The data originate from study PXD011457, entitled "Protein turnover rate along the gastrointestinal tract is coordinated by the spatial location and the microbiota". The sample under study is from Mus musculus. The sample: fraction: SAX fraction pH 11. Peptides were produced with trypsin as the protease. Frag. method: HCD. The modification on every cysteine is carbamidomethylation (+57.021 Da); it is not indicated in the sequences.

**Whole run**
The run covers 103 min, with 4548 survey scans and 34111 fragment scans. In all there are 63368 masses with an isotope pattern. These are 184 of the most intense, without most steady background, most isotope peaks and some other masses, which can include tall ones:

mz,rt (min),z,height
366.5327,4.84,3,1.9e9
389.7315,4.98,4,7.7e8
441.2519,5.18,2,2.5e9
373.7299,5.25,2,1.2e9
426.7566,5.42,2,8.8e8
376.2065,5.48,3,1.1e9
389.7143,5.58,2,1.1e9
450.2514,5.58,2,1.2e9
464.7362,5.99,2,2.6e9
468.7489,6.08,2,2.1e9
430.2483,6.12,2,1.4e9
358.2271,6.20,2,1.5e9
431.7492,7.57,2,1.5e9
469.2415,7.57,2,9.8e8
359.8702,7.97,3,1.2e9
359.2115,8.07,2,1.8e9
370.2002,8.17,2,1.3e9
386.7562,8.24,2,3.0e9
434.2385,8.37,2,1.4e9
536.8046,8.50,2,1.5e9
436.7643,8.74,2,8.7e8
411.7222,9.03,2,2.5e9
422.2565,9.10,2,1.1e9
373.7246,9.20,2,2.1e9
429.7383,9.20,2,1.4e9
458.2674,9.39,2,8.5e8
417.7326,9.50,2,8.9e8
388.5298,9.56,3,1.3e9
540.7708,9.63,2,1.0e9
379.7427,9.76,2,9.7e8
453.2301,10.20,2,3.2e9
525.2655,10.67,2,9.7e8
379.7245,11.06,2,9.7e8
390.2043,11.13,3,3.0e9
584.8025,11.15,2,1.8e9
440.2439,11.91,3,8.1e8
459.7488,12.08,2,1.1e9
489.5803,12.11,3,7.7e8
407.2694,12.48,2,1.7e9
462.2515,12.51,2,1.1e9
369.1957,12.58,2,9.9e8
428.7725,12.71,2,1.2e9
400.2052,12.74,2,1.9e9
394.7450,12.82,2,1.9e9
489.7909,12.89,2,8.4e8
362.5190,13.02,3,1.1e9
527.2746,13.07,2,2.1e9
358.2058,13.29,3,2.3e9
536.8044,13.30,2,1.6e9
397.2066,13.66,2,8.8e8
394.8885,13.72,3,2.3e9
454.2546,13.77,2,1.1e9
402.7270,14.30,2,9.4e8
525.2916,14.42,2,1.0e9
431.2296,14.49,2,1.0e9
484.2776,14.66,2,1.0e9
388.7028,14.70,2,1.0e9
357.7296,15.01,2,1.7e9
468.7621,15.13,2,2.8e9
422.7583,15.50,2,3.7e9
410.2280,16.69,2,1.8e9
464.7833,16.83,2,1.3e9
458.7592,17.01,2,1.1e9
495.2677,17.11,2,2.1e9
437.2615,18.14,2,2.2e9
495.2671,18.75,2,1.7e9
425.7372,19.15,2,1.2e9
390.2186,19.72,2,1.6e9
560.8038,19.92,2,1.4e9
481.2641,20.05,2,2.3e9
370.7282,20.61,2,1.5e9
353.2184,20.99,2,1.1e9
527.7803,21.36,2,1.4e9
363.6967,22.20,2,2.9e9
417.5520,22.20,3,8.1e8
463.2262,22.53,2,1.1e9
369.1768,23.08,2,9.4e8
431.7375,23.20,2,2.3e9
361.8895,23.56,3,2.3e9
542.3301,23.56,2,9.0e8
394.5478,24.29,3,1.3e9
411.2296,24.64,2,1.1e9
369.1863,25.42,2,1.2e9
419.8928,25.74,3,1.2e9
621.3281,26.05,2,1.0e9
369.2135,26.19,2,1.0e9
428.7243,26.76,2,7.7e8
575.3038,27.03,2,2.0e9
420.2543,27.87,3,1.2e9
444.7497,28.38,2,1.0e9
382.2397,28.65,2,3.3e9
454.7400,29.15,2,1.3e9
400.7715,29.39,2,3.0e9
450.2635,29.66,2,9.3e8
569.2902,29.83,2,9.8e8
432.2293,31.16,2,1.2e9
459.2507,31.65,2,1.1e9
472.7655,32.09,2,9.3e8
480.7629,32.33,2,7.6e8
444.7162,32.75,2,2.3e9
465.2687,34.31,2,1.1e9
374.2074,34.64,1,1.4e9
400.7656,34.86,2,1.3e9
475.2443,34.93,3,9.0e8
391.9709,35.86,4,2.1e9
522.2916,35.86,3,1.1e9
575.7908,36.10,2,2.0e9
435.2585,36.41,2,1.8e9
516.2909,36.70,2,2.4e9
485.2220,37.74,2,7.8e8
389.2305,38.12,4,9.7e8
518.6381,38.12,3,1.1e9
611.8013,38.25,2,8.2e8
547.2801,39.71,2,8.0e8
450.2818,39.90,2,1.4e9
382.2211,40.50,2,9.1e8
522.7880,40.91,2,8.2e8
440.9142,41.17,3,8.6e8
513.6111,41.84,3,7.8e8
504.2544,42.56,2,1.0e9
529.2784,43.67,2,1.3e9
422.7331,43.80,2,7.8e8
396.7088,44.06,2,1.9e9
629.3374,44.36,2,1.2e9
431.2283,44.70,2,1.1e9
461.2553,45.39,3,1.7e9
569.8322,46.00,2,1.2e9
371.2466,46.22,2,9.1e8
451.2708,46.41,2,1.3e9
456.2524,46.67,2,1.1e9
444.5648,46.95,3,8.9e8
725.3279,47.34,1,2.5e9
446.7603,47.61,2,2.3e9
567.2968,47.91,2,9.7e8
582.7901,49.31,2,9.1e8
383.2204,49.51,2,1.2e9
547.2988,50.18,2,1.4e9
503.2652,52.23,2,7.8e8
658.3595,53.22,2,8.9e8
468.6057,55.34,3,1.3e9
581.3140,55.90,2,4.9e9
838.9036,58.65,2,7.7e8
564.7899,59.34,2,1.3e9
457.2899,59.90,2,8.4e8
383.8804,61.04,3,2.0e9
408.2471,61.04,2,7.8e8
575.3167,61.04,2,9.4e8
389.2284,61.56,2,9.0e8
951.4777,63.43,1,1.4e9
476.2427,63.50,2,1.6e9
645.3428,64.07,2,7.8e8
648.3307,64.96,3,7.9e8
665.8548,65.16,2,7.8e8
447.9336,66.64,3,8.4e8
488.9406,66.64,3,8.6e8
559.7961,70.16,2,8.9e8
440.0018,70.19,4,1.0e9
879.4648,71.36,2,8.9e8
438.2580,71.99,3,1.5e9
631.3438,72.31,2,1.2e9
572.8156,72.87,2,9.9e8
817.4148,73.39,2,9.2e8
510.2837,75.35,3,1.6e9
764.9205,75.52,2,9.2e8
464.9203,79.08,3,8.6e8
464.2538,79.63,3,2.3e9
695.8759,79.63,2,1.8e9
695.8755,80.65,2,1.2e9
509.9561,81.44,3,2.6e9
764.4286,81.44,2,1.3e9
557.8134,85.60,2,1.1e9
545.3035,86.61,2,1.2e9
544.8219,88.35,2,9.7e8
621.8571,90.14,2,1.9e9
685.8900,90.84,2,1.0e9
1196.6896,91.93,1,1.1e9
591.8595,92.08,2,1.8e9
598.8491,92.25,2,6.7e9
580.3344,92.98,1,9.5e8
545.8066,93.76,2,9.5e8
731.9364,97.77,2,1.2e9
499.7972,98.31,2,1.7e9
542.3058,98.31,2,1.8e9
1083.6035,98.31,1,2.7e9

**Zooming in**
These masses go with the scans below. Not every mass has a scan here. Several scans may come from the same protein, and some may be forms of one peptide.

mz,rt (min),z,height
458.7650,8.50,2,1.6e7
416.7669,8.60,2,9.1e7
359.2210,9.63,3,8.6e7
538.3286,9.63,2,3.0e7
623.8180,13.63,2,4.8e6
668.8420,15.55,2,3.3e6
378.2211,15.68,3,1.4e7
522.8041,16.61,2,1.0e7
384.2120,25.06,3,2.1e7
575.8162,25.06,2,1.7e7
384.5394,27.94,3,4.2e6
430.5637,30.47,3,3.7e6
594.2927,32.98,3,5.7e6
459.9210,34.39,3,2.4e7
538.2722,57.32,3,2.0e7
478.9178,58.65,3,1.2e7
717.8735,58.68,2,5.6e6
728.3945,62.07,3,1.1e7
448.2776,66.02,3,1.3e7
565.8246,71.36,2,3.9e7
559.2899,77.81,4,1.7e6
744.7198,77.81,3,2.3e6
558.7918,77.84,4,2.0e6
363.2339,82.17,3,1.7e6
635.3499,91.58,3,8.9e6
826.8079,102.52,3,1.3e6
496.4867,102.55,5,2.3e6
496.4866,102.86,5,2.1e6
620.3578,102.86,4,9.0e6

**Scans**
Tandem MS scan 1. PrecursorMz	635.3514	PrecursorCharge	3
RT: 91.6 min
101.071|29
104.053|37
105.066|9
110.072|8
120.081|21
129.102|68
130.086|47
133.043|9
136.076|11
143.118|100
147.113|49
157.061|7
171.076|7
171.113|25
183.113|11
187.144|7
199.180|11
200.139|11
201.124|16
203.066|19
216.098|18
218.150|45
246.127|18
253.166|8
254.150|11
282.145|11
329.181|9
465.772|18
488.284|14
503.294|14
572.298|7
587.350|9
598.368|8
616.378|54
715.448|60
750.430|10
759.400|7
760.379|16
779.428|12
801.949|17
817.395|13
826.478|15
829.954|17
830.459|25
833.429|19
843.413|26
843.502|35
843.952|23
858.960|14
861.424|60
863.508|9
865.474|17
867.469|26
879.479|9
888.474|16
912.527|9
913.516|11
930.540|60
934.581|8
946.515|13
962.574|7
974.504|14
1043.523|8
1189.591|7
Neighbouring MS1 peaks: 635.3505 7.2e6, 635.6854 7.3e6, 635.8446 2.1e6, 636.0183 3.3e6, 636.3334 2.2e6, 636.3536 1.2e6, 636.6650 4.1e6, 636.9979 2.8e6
Possible peptides:
* GLMNRTSTLSQVLREAK (99%)
Identified fragments: 101.071 = imm Q | 104.053 = imm M | 129.102 = y_1-H2O | 130.086 = y_1-NH3 | 143.118 = a_2 | 147.113 = y_1 | 171.113 = b_2 | 200.139 = y_2-H2O | 201.124 = y_2-NH3 | 216.098 = int(SQ) | 218.150 = y_2 | 329.181 = y_3-H2O | 465.772 = y_8²⁺ | 503.294 = y_4 | 572.298 = b_5 | 598.368 = y_5-H2O | 616.378 = y_5 | 715.448 = y_6 | 760.379 = b_7 | 779.428 = b_14²⁺ | 801.949 = y_14²⁺ | 826.478 = y_7-NH3 | 833.429 = a_8 | 843.413 = b_8-H2O | 843.502 = y_7 | 843.952 = b_15²⁺ | 858.960 = y_15-NH3²⁺ | 861.424 = b_8 | 867.469 = y_15²⁺ | 912.527 = y_8-H2O | 913.516 = y_8-NH3 | 930.540 = y_8 | 946.515 = a_9 | 974.504 = b_9 | 1043.523 = b_10-H2O | 1189.591 = b_11

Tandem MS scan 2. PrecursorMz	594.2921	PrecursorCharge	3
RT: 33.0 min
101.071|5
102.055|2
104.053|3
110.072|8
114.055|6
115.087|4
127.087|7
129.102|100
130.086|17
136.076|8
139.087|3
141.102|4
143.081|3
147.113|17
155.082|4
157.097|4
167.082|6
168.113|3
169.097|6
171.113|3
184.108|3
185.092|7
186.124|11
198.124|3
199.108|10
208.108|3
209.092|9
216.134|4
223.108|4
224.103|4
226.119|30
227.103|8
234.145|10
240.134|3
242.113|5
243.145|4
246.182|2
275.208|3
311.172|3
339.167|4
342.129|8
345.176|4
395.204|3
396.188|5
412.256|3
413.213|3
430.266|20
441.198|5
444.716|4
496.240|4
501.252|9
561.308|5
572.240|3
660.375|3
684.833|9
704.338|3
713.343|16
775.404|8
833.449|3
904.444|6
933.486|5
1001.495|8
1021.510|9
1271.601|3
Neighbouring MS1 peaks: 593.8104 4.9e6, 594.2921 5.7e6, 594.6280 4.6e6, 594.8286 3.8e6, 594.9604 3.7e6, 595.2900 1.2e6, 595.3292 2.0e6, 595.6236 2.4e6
Possible peptides:
* [Acetyl]-ANKGPSYGMSREVQSK (99%)
Identified fragments: 101.071 = imm Q | 102.055 = imm E | 104.053 = imm M | 114.055 = b_1 | 129.102 = y_1-H2O | 130.086 = y_1-NH3 | 136.076 = imm Y | 147.113 = y_1 | 216.134 = y_2-H2O | 224.103 = int(GPS-H2O) | 234.145 = y_2 | 242.113 = int(GPS) | 339.167 = b_3-NH3 | 345.176 = y_3-NH3 | 395.204 = b_4-H2O | 396.188 = b_4-NH3 | 413.213 = b_4 | 684.833 = y_12²⁺ | 704.338 = y_13-H2O²⁺ | 713.343 = y_13²⁺ | 833.449 = y_7 | 1021.510 = y_9 | 1271.601 = y_11
Probably mixed in: GKPEDVMPSVK, charge 2, m/z 593.81; its peaks: 186.124 = b_2 | 246.182 = y_2 | 430.266 = y_4 | 561.308 = y_5 | 660.375 = y_6 | 775.404 = y_7 | 904.444 = y_8 | 1001.495 = y_9

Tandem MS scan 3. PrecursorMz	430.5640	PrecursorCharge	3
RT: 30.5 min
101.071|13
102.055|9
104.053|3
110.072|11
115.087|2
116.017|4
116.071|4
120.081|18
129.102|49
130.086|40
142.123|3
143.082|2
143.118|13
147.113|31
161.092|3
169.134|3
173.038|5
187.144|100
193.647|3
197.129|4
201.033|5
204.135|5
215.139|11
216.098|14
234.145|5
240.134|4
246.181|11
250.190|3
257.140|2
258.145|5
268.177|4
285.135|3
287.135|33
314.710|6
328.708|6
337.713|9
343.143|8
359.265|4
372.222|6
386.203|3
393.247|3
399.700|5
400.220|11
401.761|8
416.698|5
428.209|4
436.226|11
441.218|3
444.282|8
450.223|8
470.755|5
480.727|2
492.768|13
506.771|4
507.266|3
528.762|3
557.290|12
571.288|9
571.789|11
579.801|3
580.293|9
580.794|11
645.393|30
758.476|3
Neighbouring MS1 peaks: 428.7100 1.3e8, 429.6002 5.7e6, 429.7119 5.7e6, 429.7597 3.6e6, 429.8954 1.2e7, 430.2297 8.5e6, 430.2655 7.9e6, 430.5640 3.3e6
Possible peptides:
* KEGATQREIEK with an M+1 precursor (65%)
* KTKDDEGATPVK with an M+1 precursor (20%)
Identified fragments for the leading candidate: 101.071 = imm Q | 102.055 = imm E | 129.102 = y_1-H2O | 130.086 = y_1-NH3 | 147.113 = y_1 | 240.134 = b_2-H2O | 258.145 = b_2 | 386.203 = b_4 | 507.266 = b_9²⁺ | 571.789 = b_10²⁺ | 580.794 = y_10²⁺

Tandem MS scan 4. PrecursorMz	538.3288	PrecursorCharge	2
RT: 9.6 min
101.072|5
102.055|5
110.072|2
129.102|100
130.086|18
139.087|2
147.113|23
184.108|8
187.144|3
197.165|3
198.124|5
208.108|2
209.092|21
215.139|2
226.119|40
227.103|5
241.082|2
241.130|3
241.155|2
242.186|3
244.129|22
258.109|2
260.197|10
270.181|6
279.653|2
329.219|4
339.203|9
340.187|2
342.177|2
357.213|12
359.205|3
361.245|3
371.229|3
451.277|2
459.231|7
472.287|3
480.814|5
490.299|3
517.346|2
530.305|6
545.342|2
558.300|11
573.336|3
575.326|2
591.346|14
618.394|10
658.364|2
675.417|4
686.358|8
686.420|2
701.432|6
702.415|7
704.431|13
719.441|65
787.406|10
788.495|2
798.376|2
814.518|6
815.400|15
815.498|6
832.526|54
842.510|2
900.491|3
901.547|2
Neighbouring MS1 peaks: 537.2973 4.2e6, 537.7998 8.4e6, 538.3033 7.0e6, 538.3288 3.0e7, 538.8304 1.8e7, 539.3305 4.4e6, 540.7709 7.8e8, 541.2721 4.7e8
Possible peptides:
* DKITTRTLK (99%)
Identified fragments: 129.102 = y_1-H2O | 130.086 = y_1-NH3 | 147.113 = y_1 | 187.144 = int(IT-CO) | 215.139 = int(IT) | 226.119 = b_2-H2O | 227.103 = b_2-NH3 | 242.186 = y_2-H2O | 244.129 = b_2 | 260.197 = y_2 | 329.219 = a_3 | 339.203 = b_3-H2O | 340.187 = b_3-NH3 | 357.213 = b_3 | 359.205 = int(TTR) | 361.245 = y_3 | 472.287 = int(ITTR) | 480.814 = y_8²⁺ | 517.346 = y_4 | 618.394 = y_5 | 701.432 = y_6-H2O | 702.415 = y_6-NH3 | 719.441 = y_6 | 814.518 = y_7-H2O | 815.498 = y_7-NH3 | 832.526 = y_7

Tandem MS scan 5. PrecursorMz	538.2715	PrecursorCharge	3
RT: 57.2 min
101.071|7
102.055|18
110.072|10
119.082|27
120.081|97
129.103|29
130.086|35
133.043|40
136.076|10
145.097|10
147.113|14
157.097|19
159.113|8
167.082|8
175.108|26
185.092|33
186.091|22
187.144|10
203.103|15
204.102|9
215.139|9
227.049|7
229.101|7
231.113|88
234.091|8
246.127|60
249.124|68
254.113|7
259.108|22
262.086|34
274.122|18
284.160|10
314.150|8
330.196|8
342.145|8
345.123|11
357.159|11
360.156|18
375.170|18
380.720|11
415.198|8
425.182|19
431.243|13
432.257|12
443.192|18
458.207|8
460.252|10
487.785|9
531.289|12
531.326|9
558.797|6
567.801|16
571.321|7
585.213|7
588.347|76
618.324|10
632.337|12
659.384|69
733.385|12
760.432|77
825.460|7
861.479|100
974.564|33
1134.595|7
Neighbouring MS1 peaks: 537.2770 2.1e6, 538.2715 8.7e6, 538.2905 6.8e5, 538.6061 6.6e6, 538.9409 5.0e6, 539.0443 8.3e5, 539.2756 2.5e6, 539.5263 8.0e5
Possible peptides:
* EFTTCLTTAGVREK (99%)
Identified fragments: 102.055 = a_1 | 120.081 = imm F | 129.103 = y_1-H2O | 130.086 = y_1-NH3 | 133.043 = imm C(cam) | 147.113 = y_1 | 157.097 = int(GV) | 175.108 = int(TT-CO) | 185.092 = int(TT-H2O) | 187.144 = int(LT-CO) | 203.103 = int(TT) | 215.139 = int(LT) | 234.091 = int(TC-CO) | 246.127 = int(CL-CO) | 249.124 = a_2 | 259.108 = b_2-H2O | 262.086 = int(TC) | 274.122 = int(CL) | 330.196 = y_6²⁺ | 357.159 = int(TCL-H2O) | 360.156 = b_3-H2O | 375.170 = int(TCL) | 380.720 = y_7²⁺ | 431.243 = y_8²⁺ | 432.257 = y_3 | 487.785 = y_9²⁺ | 531.326 = y_4 | 558.797 = y_10-H2O²⁺ | 567.801 = y_10²⁺ | 571.321 = y_5-NH3 | 588.347 = y_5 | 618.324 = y_11²⁺ | 659.384 = y_6 | 760.432 = y_7 | 861.479 = y_8 | 974.564 = y_9 | 1134.595 = y_10

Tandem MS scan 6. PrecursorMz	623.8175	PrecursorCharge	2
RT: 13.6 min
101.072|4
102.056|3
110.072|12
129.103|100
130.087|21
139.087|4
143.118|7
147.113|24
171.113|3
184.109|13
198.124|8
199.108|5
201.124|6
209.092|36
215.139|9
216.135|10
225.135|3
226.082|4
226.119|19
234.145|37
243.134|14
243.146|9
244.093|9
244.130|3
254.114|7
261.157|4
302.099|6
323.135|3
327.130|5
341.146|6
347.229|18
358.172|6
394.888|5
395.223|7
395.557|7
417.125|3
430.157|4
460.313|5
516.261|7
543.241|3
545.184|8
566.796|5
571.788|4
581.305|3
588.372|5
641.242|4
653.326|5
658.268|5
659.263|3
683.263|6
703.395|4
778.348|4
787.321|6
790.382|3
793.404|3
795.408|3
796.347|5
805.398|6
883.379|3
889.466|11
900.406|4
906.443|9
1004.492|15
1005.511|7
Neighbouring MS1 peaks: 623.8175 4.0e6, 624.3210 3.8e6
Possible peptides:
* NKDGEDQIISK (99%)
Identified fragments: 101.072 = imm Q | 102.056 = imm E | 129.103 = y_1-H2O | 130.087 = y_1-NH3 | 147.113 = y_1 | 216.135 = y_2-H2O | 225.135 = b_2-H2O | 226.119 = b_2-NH3 | 234.145 = y_2 | 243.146 = b_2 | 302.099 = int(DGE) | 341.146 = b_3-NH3 | 347.229 = y_3 | 358.172 = b_3 | 417.125 = int(DGED) | 430.157 = int(GEDQ) | 460.313 = y_4 | 566.796 = y_10²⁺ | 588.372 = y_5 | 659.263 = b_6 | 703.395 = y_6 | 787.321 = b_7 | 883.379 = b_8-NH3 | 889.466 = y_8 | 900.406 = b_8 | 1004.492 = y_9
Probably mixed in: IEVTSHYRDK, charge 2, m/z 624.32; its peaks: 243.134 = b_2 | 581.305 = y_4 | 805.398 = y_6 | 906.443 = y_7 | 1005.511 = y_8

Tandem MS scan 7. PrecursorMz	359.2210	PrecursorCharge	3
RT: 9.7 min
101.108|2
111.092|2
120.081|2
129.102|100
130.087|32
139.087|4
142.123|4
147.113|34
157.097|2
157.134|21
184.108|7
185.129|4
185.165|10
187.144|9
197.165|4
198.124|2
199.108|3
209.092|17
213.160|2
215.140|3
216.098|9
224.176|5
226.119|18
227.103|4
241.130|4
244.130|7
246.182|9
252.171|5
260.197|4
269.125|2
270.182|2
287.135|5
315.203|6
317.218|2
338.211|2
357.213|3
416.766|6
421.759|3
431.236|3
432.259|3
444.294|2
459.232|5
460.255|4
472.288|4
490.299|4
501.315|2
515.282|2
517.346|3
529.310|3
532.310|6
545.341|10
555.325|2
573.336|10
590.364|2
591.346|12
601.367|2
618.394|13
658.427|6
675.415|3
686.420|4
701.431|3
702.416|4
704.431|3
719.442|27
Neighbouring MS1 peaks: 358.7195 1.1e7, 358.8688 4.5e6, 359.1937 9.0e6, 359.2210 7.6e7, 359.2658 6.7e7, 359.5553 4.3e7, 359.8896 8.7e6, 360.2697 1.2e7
The same neutral mass as scan 4, in a different charge state and at about the same time. Recurring here: scan 4's b_2, b_3, y_1, y_2, y_4, y_5 and y_6.
Possible peptides:
* DKITTRTLK (99%)
Identified fragments: 101.108 = imm K | 129.102 = y_1-H2O | 130.087 = y_1-NH3 | 147.113 = y_1 | 226.119 = b_2-H2O | 227.103 = b_2-NH3 | 244.130 = b_2 | 260.197 = y_2 | 357.213 = b_3 | 416.766 = y_7²⁺ | 460.255 = int(TTRT) | 472.288 = int(ITTR) | 517.346 = y_4 | 601.367 = y_5-NH3 | 618.394 = y_5 | 701.431 = y_6-H2O | 702.416 = y_6-NH3 | 719.442 = y_6

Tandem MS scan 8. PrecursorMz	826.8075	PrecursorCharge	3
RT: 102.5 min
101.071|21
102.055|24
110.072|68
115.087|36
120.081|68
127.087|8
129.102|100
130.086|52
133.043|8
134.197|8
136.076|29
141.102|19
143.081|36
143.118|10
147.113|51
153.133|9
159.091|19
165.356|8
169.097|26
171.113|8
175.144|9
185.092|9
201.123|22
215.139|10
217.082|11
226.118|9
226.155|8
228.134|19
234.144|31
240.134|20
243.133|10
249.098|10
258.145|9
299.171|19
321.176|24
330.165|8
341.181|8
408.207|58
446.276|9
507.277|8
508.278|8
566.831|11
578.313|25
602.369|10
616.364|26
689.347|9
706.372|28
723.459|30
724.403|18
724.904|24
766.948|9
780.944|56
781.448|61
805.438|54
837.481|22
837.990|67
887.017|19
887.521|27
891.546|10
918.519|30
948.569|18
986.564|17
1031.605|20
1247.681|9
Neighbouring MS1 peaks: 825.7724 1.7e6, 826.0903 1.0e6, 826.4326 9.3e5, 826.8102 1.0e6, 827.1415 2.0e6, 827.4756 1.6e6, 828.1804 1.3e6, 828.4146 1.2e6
Possible peptides:
* AAAPRKKPAGPSVSELIVQAVSSSK (99%)
Identified fragments: 101.071 = imm Q | 102.055 = imm E | 115.087 = a_2 | 129.102 = y_1-H2O | 130.086 = y_1-NH3 | 141.102 = int(AP-CO) | 143.081 = b_2 | 143.118 = int(AV-CO) | 147.113 = y_1 | 169.097 = int(AP) | 171.113 = int(AV) | 185.092 = int(PS) | 215.139 = int(EL-CO) | 217.082 = int(SE) | 226.118 = int(PAG) | 226.155 = int(KP) | 228.134 = int(VQ) | 234.144 = y_2 | 240.134 = int(AAP) | 243.133 = int(EL) | 258.145 = int(AVS) | 299.171 = int(VQA) | 321.176 = y_3 | 330.165 = int(SEL) | 341.181 = int(GPSV) | 408.207 = y_4 | 446.276 = b_9²⁺ | 507.277 = y_5 | 566.831 = b_12²⁺ | 578.313 = y_6 | 616.364 = b_13²⁺ | 689.347 = y_7-NH3 | 706.372 = y_7 | 723.459 = b_7 | 724.403 = b_15²⁺ | 724.904 = b_15²⁺ M+1 | 780.944 = b_16²⁺ | 781.448 = b_16²⁺ M+1 | 805.438 = y_8 | 837.481 = b_17²⁺ | 887.017 = b_18²⁺ | 887.521 = b_18²⁺ M+1 | 891.546 = b_9 | 918.519 = y_9 | 948.569 = b_10 | 986.564 = b_20²⁺ | 1031.605 = y_10 | 1247.681 = y_12

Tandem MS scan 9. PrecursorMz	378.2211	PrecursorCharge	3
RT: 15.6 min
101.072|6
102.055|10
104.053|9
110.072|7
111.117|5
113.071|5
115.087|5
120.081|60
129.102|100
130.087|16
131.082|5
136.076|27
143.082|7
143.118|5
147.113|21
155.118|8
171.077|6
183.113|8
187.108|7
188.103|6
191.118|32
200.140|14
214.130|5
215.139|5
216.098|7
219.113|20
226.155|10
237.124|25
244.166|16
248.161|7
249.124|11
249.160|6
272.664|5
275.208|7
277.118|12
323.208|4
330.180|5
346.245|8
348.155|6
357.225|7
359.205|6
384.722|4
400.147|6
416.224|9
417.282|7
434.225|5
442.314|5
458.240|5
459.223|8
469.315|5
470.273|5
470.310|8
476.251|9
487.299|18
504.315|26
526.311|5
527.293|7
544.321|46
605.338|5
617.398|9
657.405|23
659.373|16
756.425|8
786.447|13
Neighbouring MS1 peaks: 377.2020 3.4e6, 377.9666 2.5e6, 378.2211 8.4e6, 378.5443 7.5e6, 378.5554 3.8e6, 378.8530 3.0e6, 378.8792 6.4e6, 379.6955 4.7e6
Possible peptides:
* KAFEIGPRSK (99%)
Identified fragments: 102.055 = imm E | 120.081 = imm F | 129.102 = y_1-H2O | 130.087 = y_1-NH3 | 147.113 = y_1 | 183.113 = b_2-NH3 | 200.140 = b_2 | 272.664 = y_5²⁺ | 330.180 = b_3-NH3 | 348.155 = int(AFE) | 384.722 = y_7-H2O²⁺ | 458.240 = b_4-H2O | 459.223 = b_4-NH3 | 470.273 = y_4-NH3 | 476.251 = b_4 | 487.299 = y_4 | 526.311 = y_5-H2O | 527.293 = y_5-NH3 | 544.321 = y_5 | 657.405 = y_6 | 786.447 = y_7
Probably mixed in: NTSDVISAAKK, charge 3, m/z 378.54; its peaks: 216.098 = b_2 | 275.208 = y_2 | 346.245 = y_3 | 417.282 = y_4 | 504.315 = y_5 | 617.398 = y_6

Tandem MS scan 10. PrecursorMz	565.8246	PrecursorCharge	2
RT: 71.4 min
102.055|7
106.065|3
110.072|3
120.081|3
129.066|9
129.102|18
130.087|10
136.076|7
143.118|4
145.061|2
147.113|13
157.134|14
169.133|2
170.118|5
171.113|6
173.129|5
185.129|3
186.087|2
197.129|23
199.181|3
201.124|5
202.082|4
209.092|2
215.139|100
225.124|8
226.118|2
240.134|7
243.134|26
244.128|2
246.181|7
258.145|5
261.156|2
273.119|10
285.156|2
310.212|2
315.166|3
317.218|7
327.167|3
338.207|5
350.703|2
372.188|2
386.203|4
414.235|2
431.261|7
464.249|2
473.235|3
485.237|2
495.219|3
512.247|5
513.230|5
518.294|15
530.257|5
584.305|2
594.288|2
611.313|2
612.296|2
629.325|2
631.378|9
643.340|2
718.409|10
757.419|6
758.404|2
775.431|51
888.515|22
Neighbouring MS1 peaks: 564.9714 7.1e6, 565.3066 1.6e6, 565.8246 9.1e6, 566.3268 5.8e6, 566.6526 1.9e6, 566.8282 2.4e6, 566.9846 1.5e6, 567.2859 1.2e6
Possible peptides:
* EIIGSLSNAVK (99%)
Identified fragments: 102.055 = a_1 | 129.102 = y_1-H2O | 130.087 = y_1-NH3 | 143.118 = int(IG-CO) | 145.061 = int(GS) | 147.113 = y_1 | 171.113 = int(IG) | 173.129 = int(SL-CO) | 186.087 = int(NA) | 201.124 = int(SL) | 202.082 = int(SN) | 215.139 = a_2 | 225.124 = b_2-H2O | 240.134 = int(IGS-H2O) | 243.134 = b_2 | 246.181 = y_2 | 258.145 = int(IGS) | 273.119 = int(SNA) | 285.156 = int(NAV) | 315.166 = int(LSN) | 317.218 = y_3 | 338.207 = b_3-H2O | 350.703 = y_7-H2O²⁺ | 372.188 = int(SNAV) | 386.203 = int(LSNA) | 414.235 = y_4-NH3 | 431.261 = y_4 | 518.294 = y_5 | 631.378 = y_6 | 718.409 = y_7 | 757.419 = y_8-H2O | 758.404 = y_8-NH3 | 775.431 = y_8 | 888.515 = y_9

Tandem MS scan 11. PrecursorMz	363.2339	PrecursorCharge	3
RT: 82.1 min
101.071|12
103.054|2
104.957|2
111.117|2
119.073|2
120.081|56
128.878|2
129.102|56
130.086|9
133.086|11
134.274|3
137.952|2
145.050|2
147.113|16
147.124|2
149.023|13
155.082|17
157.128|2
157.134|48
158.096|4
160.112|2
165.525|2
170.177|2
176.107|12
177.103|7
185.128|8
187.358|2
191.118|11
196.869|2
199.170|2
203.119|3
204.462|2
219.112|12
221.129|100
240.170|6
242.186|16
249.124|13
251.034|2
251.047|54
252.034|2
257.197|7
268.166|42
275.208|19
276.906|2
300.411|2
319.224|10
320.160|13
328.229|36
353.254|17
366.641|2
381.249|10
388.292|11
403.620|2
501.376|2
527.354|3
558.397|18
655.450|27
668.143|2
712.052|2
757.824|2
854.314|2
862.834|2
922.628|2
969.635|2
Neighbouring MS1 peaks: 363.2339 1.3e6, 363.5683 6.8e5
Possible peptides:
* TFALPGIIKK (99%)
Identified fragments: 120.081 = imm F | 129.102 = y_1-H2O | 130.086 = y_1-NH3 | 147.113 = y_1 | 155.082 = int(PG) | 157.134 = int(AL-CO) | 185.128 = int(AL) | 191.118 = int(FA-CO) | 219.112 = int(FA) | 221.129 = a_2 | 242.186 = int(IK) | 249.124 = b_2 | 257.197 = y_2-H2O | 268.166 = int(LPG) | 275.208 = y_2 | 320.160 = b_3 | 328.229 = y_6²⁺ | 381.249 = int(LPGI) | 388.292 = y_3 | 501.376 = y_4 | 558.397 = y_5 | 655.450 = y_6

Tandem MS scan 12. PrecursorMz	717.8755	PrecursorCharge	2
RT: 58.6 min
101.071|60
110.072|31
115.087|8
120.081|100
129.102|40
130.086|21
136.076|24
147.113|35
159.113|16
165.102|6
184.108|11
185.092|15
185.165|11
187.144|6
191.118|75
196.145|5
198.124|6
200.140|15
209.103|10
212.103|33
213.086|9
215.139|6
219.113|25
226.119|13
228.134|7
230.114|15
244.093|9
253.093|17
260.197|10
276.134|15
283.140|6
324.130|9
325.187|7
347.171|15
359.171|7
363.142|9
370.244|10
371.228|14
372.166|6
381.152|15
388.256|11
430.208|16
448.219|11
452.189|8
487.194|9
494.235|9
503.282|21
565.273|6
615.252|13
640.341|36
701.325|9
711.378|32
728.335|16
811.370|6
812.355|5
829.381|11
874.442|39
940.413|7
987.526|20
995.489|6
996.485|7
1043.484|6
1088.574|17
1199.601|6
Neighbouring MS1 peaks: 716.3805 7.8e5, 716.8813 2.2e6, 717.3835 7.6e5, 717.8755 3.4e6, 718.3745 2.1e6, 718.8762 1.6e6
Possible peptides:
* AFQTLYAHDQLK (99%)
Identified fragments: 101.071 = imm Q | 110.072 = imm H | 120.081 = imm F | 129.102 = y_1-H2O | 130.086 = y_1-NH3 | 136.076 = imm Y | 147.113 = y_1 | 187.144 = int(TL-CO) | 191.118 = a_2 | 209.103 = int(AH) | 212.103 = int(QT-H2O) | 215.139 = int(TL) | 219.113 = b_2 | 230.114 = int(QT) | 244.093 = int(DQ) | 253.093 = int(HD) | 260.197 = y_2 | 276.134 = int(FQ) | 324.130 = int(AHD) | 347.171 = b_3 | 370.244 = y_3-H2O | 371.228 = y_3-NH3 | 372.166 = int(YAH) | 381.152 = int(HDQ) | 388.256 = y_3 | 430.208 = b_4-H2O | 448.219 = b_4 | 452.189 = int(AHDQ) | 487.194 = int(YAHD) | 494.235 = int(HDQL) | 503.282 = y_4 | 640.341 = y_5 | 711.378 = y_6 | 874.442 = y_7 | 987.526 = y_8 | 1088.574 = y_9 | 1199.601 = y_10-NH3

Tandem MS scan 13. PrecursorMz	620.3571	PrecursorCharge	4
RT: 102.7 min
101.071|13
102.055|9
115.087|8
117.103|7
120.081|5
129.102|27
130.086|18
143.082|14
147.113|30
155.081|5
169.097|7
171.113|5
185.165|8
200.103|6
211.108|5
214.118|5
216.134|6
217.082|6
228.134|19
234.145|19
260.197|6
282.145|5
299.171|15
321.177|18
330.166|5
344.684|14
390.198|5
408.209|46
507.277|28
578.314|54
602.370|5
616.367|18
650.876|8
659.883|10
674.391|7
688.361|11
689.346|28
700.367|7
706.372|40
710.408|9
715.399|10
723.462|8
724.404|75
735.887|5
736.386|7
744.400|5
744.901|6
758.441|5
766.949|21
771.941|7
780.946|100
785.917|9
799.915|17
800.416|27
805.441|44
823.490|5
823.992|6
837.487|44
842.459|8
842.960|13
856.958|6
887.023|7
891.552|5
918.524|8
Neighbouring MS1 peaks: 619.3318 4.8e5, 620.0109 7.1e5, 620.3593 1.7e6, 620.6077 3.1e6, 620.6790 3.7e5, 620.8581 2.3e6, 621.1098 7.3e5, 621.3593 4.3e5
Same neutral mass as scan 8, in a different charge state and at about the same time. Recurring here: that scan's y_2, y_3, y_4, y_5, y_6, y_7, y_8 and y_9.
Possible peptides:
* AAAPRKKPAGPSVSELIVQAVSSSK (99%)
Identified fragments: 101.071 = imm Q | 102.055 = imm E | 115.087 = a_2 | 129.102 = y_1-H2O | 130.086 = y_1-NH3 | 143.082 = b_2 | 147.113 = y_1 | 155.081 = int(GP) | 169.097 = int(AP) | 171.113 = int(AV) | 200.103 = int(QA) | 214.118 = b_3 | 216.134 = y_2-H2O | 217.082 = int(SE) | 228.134 = int(VQ) | 234.145 = y_2 | 299.171 = int(VQA) | 321.177 = y_3 | 330.166 = int(SEL) | 344.684 = y_7-H2O²⁺ | 390.198 = y_4-H2O | 408.209 = y_4 | 507.277 = y_5 | 578.314 = y_6 | 616.367 = b_13²⁺ | 650.876 = b_14-H2O²⁺ | 659.883 = b_14²⁺ | 688.361 = y_7-H2O | 689.346 = y_7-NH3 | 706.372 = y_7 | 715.399 = b_15-H2O²⁺ | 723.462 = b_7 | 724.404 = b_15²⁺ | 771.941 = b_16-H2O²⁺ | 780.946 = b_16²⁺ | 785.917 = y_16-NH3²⁺ | 805.441 = y_8 | 837.487 = b_17²⁺ | 887.023 = b_18²⁺ | 891.552 = b_9 | 918.524 = y_9

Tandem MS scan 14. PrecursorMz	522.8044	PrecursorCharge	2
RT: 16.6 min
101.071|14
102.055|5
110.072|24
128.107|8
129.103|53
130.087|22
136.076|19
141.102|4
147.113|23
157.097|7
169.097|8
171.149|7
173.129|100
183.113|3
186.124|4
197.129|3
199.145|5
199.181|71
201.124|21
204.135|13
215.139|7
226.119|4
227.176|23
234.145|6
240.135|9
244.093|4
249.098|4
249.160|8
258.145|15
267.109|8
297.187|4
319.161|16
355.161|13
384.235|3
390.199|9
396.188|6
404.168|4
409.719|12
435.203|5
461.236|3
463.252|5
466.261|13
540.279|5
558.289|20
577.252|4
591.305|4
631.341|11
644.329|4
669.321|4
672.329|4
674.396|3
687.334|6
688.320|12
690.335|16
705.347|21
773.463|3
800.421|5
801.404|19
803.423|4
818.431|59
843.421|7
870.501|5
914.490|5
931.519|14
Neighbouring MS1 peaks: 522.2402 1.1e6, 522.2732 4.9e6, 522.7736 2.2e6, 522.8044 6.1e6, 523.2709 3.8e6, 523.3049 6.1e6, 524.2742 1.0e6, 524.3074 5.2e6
Possible peptides:
* LLLNRCQK (99%)
Identified fragments: 101.071 = imm Q | 129.103 = y_1-H2O | 130.087 = y_1-NH3 | 147.113 = y_1 | 199.181 = a_2 | 227.176 = b_2 | 258.145 = y_2-NH3 | 384.235 = int(LNR) | 409.719 = y_6²⁺ | 435.203 = y_3 | 466.261 = y_7²⁺ | 591.305 = y_4 | 688.320 = y_5-NH3 | 705.347 = y_5 | 801.404 = y_6-NH3 | 818.431 = y_6 | 914.490 = y_7-NH3 | 931.519 = y_7

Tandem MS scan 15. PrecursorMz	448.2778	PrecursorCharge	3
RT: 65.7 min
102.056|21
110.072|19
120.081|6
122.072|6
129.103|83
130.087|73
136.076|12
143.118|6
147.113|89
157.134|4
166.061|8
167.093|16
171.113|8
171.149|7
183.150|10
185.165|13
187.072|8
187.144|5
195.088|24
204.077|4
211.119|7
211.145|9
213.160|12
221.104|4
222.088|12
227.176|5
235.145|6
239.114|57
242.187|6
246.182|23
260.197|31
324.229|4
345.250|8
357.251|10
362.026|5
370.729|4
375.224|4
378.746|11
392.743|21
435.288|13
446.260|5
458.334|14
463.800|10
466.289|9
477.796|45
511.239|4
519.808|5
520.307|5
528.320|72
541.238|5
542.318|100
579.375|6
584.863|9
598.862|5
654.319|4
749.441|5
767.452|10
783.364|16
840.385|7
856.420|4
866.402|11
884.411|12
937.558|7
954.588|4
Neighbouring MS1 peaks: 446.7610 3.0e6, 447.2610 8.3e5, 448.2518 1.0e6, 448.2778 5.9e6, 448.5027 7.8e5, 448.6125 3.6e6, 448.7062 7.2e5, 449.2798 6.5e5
Possible peptides:
* RRLGLSTLGELK (90%)
Identified fragments: 102.056 = imm E | 129.103 = y_1-H2O | 130.087 = y_1-NH3 | 147.113 = y_1 | 242.187 = y_2-H2O | 260.197 = y_2 | 392.743 = b_7²⁺ | 446.260 = y_4 | 466.289 = b_4-NH3 | 477.796 = b_9²⁺ | 542.318 = b_10²⁺ | 579.375 = b_5-NH3 | 598.862 = b_11²⁺ | 767.452 = b_7-NH3 | 937.558 = b_9-NH3 | 954.588 = b_9

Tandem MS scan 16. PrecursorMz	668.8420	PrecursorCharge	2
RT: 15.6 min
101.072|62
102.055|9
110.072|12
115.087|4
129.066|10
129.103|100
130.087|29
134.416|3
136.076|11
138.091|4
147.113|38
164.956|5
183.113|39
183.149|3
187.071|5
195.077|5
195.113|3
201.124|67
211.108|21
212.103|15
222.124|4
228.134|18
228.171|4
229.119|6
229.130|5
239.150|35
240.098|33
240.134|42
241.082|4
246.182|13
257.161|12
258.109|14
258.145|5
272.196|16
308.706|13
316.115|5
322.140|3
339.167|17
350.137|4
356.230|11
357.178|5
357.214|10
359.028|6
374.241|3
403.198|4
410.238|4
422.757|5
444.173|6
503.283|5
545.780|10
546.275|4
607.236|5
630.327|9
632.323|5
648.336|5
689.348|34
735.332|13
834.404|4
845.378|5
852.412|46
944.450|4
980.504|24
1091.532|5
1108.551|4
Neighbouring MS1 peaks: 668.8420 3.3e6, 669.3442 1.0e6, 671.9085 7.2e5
Possible peptides:
* EVQKYGEEQVK (99%)
Identified fragments: 101.072 = imm Q | 102.055 = a_1 | 129.103 = y_1-H2O | 130.087 = y_1-NH3 | 136.076 = imm Y | 147.113 = y_1 | 187.071 = int(GE) | 201.124 = a_2 | 211.108 = b_2-H2O | 228.134 = int(VQ) | 228.171 = y_2-H2O | 229.119 = b_2 | 240.098 = int(EQ-H2O) | 246.182 = y_2 | 257.161 = int(QK) | 258.109 = int(EQ) | 316.115 = int(GEE) | 339.167 = b_3-H2O | 350.137 = int(YGE) | 356.230 = y_3-H2O | 357.178 = b_3 | 357.214 = y_3-NH3 | 374.241 = y_3 | 444.173 = int(GEEQ) | 503.283 = y_4 | 545.780 = y_9-H2O²⁺ | 546.275 = y_9-NH3²⁺ | 630.327 = b_5-H2O | 632.323 = y_5 | 648.336 = b_5 | 689.348 = y_6 | 834.404 = b_7 | 852.412 = y_7 | 980.504 = y_8 | 1091.532 = y_9-NH3

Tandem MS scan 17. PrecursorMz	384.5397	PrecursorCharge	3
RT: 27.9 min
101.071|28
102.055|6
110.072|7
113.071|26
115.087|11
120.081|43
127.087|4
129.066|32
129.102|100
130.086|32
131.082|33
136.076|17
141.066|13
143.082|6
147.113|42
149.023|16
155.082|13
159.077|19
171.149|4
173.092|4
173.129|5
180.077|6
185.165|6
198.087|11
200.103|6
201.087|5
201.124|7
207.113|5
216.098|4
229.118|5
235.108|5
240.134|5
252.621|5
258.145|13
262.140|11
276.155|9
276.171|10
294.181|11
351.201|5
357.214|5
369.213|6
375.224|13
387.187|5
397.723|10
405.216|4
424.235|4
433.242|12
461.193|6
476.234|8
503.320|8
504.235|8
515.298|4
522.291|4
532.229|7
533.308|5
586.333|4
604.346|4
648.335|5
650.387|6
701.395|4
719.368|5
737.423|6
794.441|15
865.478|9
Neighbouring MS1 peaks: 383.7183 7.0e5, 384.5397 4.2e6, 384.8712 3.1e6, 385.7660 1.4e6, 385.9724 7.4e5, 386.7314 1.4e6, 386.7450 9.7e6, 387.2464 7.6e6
Possible peptides:
* GTGAAGSFKLN[Deamidated]K (99%)
Identified fragments: 120.081 = imm F | 129.102 = y_1-H2O | 130.086 = y_1-NH3 | 131.082 = a_2 | 141.066 = b_2-H2O | 147.113 = y_1 | 159.077 = b_2 | 198.087 = b_3-H2O | 200.103 = int(GAA) | 216.098 = b_3 | 262.140 = y_2 | 357.214 = y_3-H2O | 369.213 = y_6²⁺ | 375.224 = y_3 | 397.723 = y_7²⁺ | 424.235 = y_8-H2O²⁺ | 433.242 = y_8²⁺ | 503.320 = y_4 | 650.387 = y_5 | 737.423 = y_6 | 794.441 = y_7 | 865.478 = y_8

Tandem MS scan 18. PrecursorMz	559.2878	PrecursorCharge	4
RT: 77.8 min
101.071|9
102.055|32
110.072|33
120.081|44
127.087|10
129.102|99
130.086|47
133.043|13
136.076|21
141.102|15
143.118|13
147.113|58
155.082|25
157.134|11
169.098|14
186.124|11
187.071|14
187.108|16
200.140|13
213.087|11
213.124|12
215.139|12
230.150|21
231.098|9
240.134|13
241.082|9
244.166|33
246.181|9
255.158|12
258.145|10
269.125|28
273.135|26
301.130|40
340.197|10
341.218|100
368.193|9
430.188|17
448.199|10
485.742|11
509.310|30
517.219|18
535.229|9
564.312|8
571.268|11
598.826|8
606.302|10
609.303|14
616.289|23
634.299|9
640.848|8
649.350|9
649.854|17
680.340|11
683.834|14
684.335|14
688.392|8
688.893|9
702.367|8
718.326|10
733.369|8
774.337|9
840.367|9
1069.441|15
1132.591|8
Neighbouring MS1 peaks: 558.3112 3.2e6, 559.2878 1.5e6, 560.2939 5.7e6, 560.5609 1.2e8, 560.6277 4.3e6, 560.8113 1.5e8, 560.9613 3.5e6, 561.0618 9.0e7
Possible peptides:
* HYFSVVPGN[Deamidated]VGSSPRSSDLVK with an M+1 precursor (90%)
Identified fragments: 110.072 = imm H | 120.081 = imm F | 129.102 = y_1-H2O | 130.086 = y_1-NH3 | 136.076 = imm Y | 147.113 = y_1 | 246.181 = y_2 | 273.135 = a_2 | 301.130 = b_2 | 430.188 = b_3-H2O | 448.199 = b_3 | 517.219 = b_4-H2O | 535.229 = b_4 | 571.268 = b_11-NH3²⁺ | 606.302 = a_5 | 616.289 = b_5-H2O | 634.299 = b_5 | 702.367 = y_14²⁺ | 733.369 = b_6 | 1132.591 = y_11

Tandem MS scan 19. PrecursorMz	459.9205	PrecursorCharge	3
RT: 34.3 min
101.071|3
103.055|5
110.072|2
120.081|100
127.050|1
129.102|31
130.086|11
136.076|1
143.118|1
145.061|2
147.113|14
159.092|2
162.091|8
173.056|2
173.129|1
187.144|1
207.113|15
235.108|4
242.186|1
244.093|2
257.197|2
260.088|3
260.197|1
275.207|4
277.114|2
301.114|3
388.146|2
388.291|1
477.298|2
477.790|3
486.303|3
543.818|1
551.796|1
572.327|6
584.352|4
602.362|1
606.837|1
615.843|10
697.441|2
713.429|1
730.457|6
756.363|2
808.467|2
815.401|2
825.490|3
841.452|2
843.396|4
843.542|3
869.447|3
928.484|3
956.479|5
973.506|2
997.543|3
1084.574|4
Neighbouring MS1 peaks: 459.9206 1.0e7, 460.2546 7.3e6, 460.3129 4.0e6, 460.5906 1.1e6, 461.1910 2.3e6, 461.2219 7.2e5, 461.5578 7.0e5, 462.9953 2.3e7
Possible peptides:
* FSGDQLGREIKK (99%)
Identified fragments: 101.071 = imm Q | 120.081 = imm F | 127.050 = int(SG-H2O) | 129.102 = y_1-H2O | 130.086 = y_1-NH3 | 145.061 = int(SG) | 147.113 = y_1 | 173.056 = int(GD) | 207.113 = a_2 | 235.108 = b_2 | 242.186 = int(IK) | 244.093 = int(DQ) | 257.197 = y_2-H2O | 260.088 = int(SGD) | 275.207 = y_2 | 301.114 = int(GDQ) | 388.146 = int(SGDQ) | 388.291 = y_3 | 477.298 = y_8-H2O²⁺ | 477.790 = y_8-NH3²⁺ | 486.303 = y_8²⁺ | 543.818 = y_9²⁺ | 572.327 = y_10²⁺ | 606.837 = y_11-H2O²⁺ | 615.843 = y_11²⁺ | 713.429 = y_6-NH3 | 730.457 = y_6 | 843.542 = y_7

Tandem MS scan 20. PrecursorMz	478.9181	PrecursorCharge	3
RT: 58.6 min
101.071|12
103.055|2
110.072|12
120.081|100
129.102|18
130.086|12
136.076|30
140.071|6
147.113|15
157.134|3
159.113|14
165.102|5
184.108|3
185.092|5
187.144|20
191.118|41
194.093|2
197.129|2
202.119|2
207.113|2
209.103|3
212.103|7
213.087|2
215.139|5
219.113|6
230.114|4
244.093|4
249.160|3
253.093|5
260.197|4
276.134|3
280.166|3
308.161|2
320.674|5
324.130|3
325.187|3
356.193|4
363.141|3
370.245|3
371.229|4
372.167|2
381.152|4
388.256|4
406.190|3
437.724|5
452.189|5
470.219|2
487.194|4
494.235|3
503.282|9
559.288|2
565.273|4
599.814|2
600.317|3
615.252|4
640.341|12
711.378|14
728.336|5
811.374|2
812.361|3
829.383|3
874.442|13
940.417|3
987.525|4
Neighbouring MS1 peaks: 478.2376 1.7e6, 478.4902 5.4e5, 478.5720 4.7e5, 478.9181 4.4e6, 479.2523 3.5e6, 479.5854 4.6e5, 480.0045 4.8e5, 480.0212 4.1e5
The same neutral mass as scan 12, in a different charge state and at about the same time. Recurring here: that scan's y_1, y_2, y_3, y_4, y_5, y_6, y_7 and y_8.
Possible peptides:
* AFQTLYAHDQLK (99%)
Identified fragments: 101.071 = imm Q | 110.072 = imm H | 120.081 = imm F | 129.102 = y_1-H2O | 130.086 = y_1-NH3 | 136.076 = imm Y | 147.113 = y_1 | 187.144 = int(TL-CO) | 191.118 = a_2 | 197.129 = int(TL-H2O) | 202.119 = int(QT-CO) | 209.103 = int(AH) | 212.103 = int(QT-H2O) | 215.139 = int(TL) | 219.113 = b_2 | 230.114 = int(QT) | 244.093 = int(DQ) | 253.093 = int(HD) | 260.197 = y_2 | 276.134 = int(FQ) | 320.674 = y_5²⁺ | 324.130 = int(AHD) | 356.193 = y_6²⁺ | 370.245 = y_3-H2O | 371.229 = y_3-NH3 | 372.167 = int(YAH) | 381.152 = int(HDQ) | 388.256 = y_3 | 437.724 = y_7²⁺ | 452.189 = int(AHDQ) | 487.194 = int(YAHD) | 494.235 = int(HDQL) | 503.282 = y_4 | 599.814 = y_10-H2O²⁺ | 600.317 = y_10-H2O²⁺ M+1 | 640.341 = y_5 | 711.378 = y_6 | 874.442 = y_7 | 987.525 = y_8

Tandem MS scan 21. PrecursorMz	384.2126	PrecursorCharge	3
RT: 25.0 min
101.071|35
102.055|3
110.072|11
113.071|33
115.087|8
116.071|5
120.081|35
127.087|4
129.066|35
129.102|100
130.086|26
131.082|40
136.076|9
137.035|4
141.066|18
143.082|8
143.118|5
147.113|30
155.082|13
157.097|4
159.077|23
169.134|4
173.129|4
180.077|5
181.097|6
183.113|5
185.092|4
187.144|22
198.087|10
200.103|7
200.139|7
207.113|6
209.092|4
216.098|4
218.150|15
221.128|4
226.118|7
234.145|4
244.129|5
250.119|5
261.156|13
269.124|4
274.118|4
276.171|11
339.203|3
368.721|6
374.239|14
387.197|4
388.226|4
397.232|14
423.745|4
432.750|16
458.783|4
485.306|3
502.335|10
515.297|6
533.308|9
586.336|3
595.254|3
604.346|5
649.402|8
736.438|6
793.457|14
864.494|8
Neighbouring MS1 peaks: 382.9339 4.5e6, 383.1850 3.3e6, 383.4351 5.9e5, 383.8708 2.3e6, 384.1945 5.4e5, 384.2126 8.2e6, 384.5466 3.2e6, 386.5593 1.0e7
Against scan 17, the neutral mass is about 0.98 Da lighter. Shared peaks include that scan's b_2, b_3 and y_1. Moved by the same mass: scan 17's y_2 to 261.156, y_3 to 374.239, y_4 to 502.335, y_5 to 649.402, y_6 to 736.438.
Possible peptides:
* GTGAAGSFKLNK (99%)
Identified fragments: 101.071 = int(GA-CO) | 115.087 = int(AA-CO) | 120.081 = imm F | 129.066 = int(GA) | 129.102 = y_1-H2O | 130.086 = y_1-NH3 | 131.082 = y_2²⁺ | 141.066 = b_2-H2O | 143.082 = int(AA) | 147.113 = y_1 | 159.077 = b_2 | 198.087 = b_3-H2O | 200.103 = int(GAA) | 216.098 = b_3 | 244.129 = y_2-NH3 | 261.156 = y_2 | 269.124 = b_4-H2O | 276.171 = int(FK) | 368.721 = y_6²⁺ | 374.239 = y_3 | 388.226 = y_7-H2O²⁺ | 397.232 = y_7²⁺ | 423.745 = y_8-H2O²⁺ | 432.750 = y_8²⁺ | 485.306 = y_4-NH3 | 502.335 = y_4 | 649.402 = y_5 | 736.438 = y_6 | 793.457 = y_7 | 864.494 = y_8

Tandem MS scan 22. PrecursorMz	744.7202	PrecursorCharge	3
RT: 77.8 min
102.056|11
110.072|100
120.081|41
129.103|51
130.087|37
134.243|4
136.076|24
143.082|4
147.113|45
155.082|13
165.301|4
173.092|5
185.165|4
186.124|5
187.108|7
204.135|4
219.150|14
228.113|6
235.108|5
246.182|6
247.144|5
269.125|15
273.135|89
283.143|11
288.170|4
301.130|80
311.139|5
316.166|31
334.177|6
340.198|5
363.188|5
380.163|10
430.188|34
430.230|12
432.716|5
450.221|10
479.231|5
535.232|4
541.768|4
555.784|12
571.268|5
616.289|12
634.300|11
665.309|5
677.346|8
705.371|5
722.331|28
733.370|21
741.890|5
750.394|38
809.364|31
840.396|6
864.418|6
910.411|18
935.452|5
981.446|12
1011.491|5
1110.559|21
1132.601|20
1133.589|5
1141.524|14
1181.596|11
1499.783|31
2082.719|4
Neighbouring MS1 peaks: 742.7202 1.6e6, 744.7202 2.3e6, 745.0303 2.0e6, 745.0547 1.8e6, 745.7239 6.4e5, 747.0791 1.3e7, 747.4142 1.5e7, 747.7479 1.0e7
Possible peptides:
* HYFSVVPGNVGSSPRSSDLVK (90%)
Identified fragments: 110.072 = imm H | 120.081 = imm F | 129.103 = y_1-H2O | 130.087 = y_1-NH3 | 136.076 = imm Y | 147.113 = y_1 | 155.082 = int(PG) | 187.108 = int(SV) | 235.108 = int(FS) | 246.182 = y_2 | 269.125 = int(PGN) | 273.135 = a_2 | 283.143 = int(YF-CO) | 301.130 = b_2 | 311.139 = int(YF) | 316.166 = y_6-NH3²⁺ | 334.177 = int(FSV) | 430.188 = b_3-H2O | 535.232 = b_4 | 616.289 = b_5-H2O | 634.300 = b_5 | 705.371 = a_6 | 733.370 = b_6 | 741.890 = y_15-NH3²⁺ | 750.394 = y_15²⁺ | 1132.601 = y_11 | 1499.783 = y_15

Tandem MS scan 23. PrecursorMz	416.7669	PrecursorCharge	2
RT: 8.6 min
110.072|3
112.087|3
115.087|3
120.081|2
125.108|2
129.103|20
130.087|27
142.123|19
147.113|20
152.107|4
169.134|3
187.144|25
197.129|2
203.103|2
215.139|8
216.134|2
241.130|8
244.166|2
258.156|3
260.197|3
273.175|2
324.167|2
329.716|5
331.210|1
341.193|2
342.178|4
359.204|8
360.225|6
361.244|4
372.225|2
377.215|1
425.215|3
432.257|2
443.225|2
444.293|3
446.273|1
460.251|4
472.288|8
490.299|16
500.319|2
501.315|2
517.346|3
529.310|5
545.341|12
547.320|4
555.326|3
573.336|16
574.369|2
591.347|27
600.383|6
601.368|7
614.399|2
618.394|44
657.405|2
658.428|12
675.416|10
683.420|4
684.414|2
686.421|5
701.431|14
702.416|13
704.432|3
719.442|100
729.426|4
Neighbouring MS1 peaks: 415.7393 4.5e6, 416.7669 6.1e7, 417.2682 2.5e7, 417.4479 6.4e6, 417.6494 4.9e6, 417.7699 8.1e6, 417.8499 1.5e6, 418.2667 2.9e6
Compared with scan 7, this peptide measures about 243.12 Da lighter. Shared peaks include scan 7's y_1, y_2, y_4, y_5 and y_6.
Possible peptides:
* ITTRTLK (95%)
Identified fragments: 112.087 = imm R-NH3 | 129.103 = y_1-H2O | 130.087 = y_1-NH3 | 147.113 = y_1 | 187.144 = a_2 | 197.129 = b_2-H2O | 203.103 = int(TT) | 215.139 = b_2 | 258.156 = int(TR) | 260.197 = y_2 | 341.193 = int(TTR-H2O) | 359.204 = int(TTR) | 360.225 = y_6²⁺ | 361.244 = y_3 | 444.293 = a_4 | 460.251 = int(TTRT) | 472.288 = b_4 | 500.319 = y_4-NH3 | 517.346 = y_4 | 545.341 = a_5 | 555.326 = b_5-H2O | 573.336 = b_5 | 600.383 = y_5-H2O | 601.368 = y_5-NH3 | 618.394 = y_5 | 658.428 = a_6 | 686.421 = b_6 | 701.431 = y_6-H2O | 702.416 = y_6-NH3 | 719.442 = y_6

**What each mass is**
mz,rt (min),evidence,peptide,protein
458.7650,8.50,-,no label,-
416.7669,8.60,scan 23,ITTRTLK,Psmb3
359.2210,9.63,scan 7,DKITTRTLK,Psmb3
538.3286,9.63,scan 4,DKITTRTLK,Psmb3
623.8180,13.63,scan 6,NKDGEDQIISK,Bcl2l14
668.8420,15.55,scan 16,EVQKYGEEQVK,Fcho2
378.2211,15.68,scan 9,KAFEIGPRSK,Gipc2
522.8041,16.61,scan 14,LLLNRCQK,Eif4g1 (or a close relative)
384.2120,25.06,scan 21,GTGAAGSFKLNK,H1-1
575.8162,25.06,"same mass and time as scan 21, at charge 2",GTGAAGSFKLNK,H1-1
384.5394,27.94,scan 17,GTGAAGSFKLN[Deamidated]K,H1-1
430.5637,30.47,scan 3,KEGATQREIEK with an M+1 precursor (uncertain),"Fcho2, if the peptide is right"
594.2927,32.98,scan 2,[Acetyl]-ANKGPSYGMSREVQSK,Tagln
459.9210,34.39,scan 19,FSGDQLGREIKK,Bcl2l14
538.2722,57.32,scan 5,EFTTCLTTAGVREK,Fam114a2
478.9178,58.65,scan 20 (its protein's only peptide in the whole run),AFQTLYAHDQLK,Inpp5b (rests on one peptide)
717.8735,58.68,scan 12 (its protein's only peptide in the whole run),AFQTLYAHDQLK,Inpp5b (rests on one peptide)
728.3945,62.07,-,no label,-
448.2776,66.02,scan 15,RRLGLSTLGELK,Tpd52l2
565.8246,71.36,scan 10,EIIGSLSNAVK,Fcho2
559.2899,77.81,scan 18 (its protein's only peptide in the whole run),HYFSVVPGN[Deamidated]VGSSPRSSDLVK with an M+1 precursor,Ints7 (rests on one peptide)
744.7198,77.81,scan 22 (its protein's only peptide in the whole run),HYFSVVPGNVGSSPRSSDLVK,Ints7 (rests on one peptide)
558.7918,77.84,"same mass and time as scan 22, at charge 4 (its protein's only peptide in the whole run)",HYFSVVPGNVGSSPRSSDLVK,Ints7 (rests on one peptide)
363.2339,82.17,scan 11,TFALPGIIKK,Fcho2
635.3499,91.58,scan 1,GLMNRTSTLSQVLREAK,Fam114a2
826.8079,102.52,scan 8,AAAPRKKPAGPSVSELIVQAVSSSK,H1-1
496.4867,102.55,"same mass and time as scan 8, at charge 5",AAAPRKKPAGPSVSELIVQAVSSSK,H1-1
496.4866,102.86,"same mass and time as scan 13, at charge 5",AAAPRKKPAGPSVSELIVQAVSSSK,H1-1
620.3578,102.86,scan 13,AAAPRKKPAGPSVSELIVQAVSSSK,H1-1

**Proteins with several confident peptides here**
- Scans 1 and 5: 2 peptides of Protein FAM114A2 (Fam114a2, Q8VE88). These scans cover residues 196-212 and 430-443 of its 497 residues.
- Scans 4, 7 and 23: 2 peptides of Proteasome subunit beta type-3 (Psmb3, Q9R1P1). These scans cover residues 193-201 of its 205 residues.
- Scans 6 and 19: 2 peptides of Apoptosis facilitator Bcl-2-like protein 14 (Bcl2l14, Q9CPT0). These scans cover residues 202-212 and 219-230 of its 328 residues.
- Scans 8, 13, 17 and 21: 2 peptides of Histone H1.1 (H1-1, P43275). These scans cover residues 30-54 and 100-111 of its 213 residues.
- Scans 10, 11 and 16: 3 peptides of F-BAR domain only protein 2 (Fcho2, Q3UQN2). These scans cover residues 100-110, 215-225 and 289-298 of its 809 residues. Scan 3 may belong here too.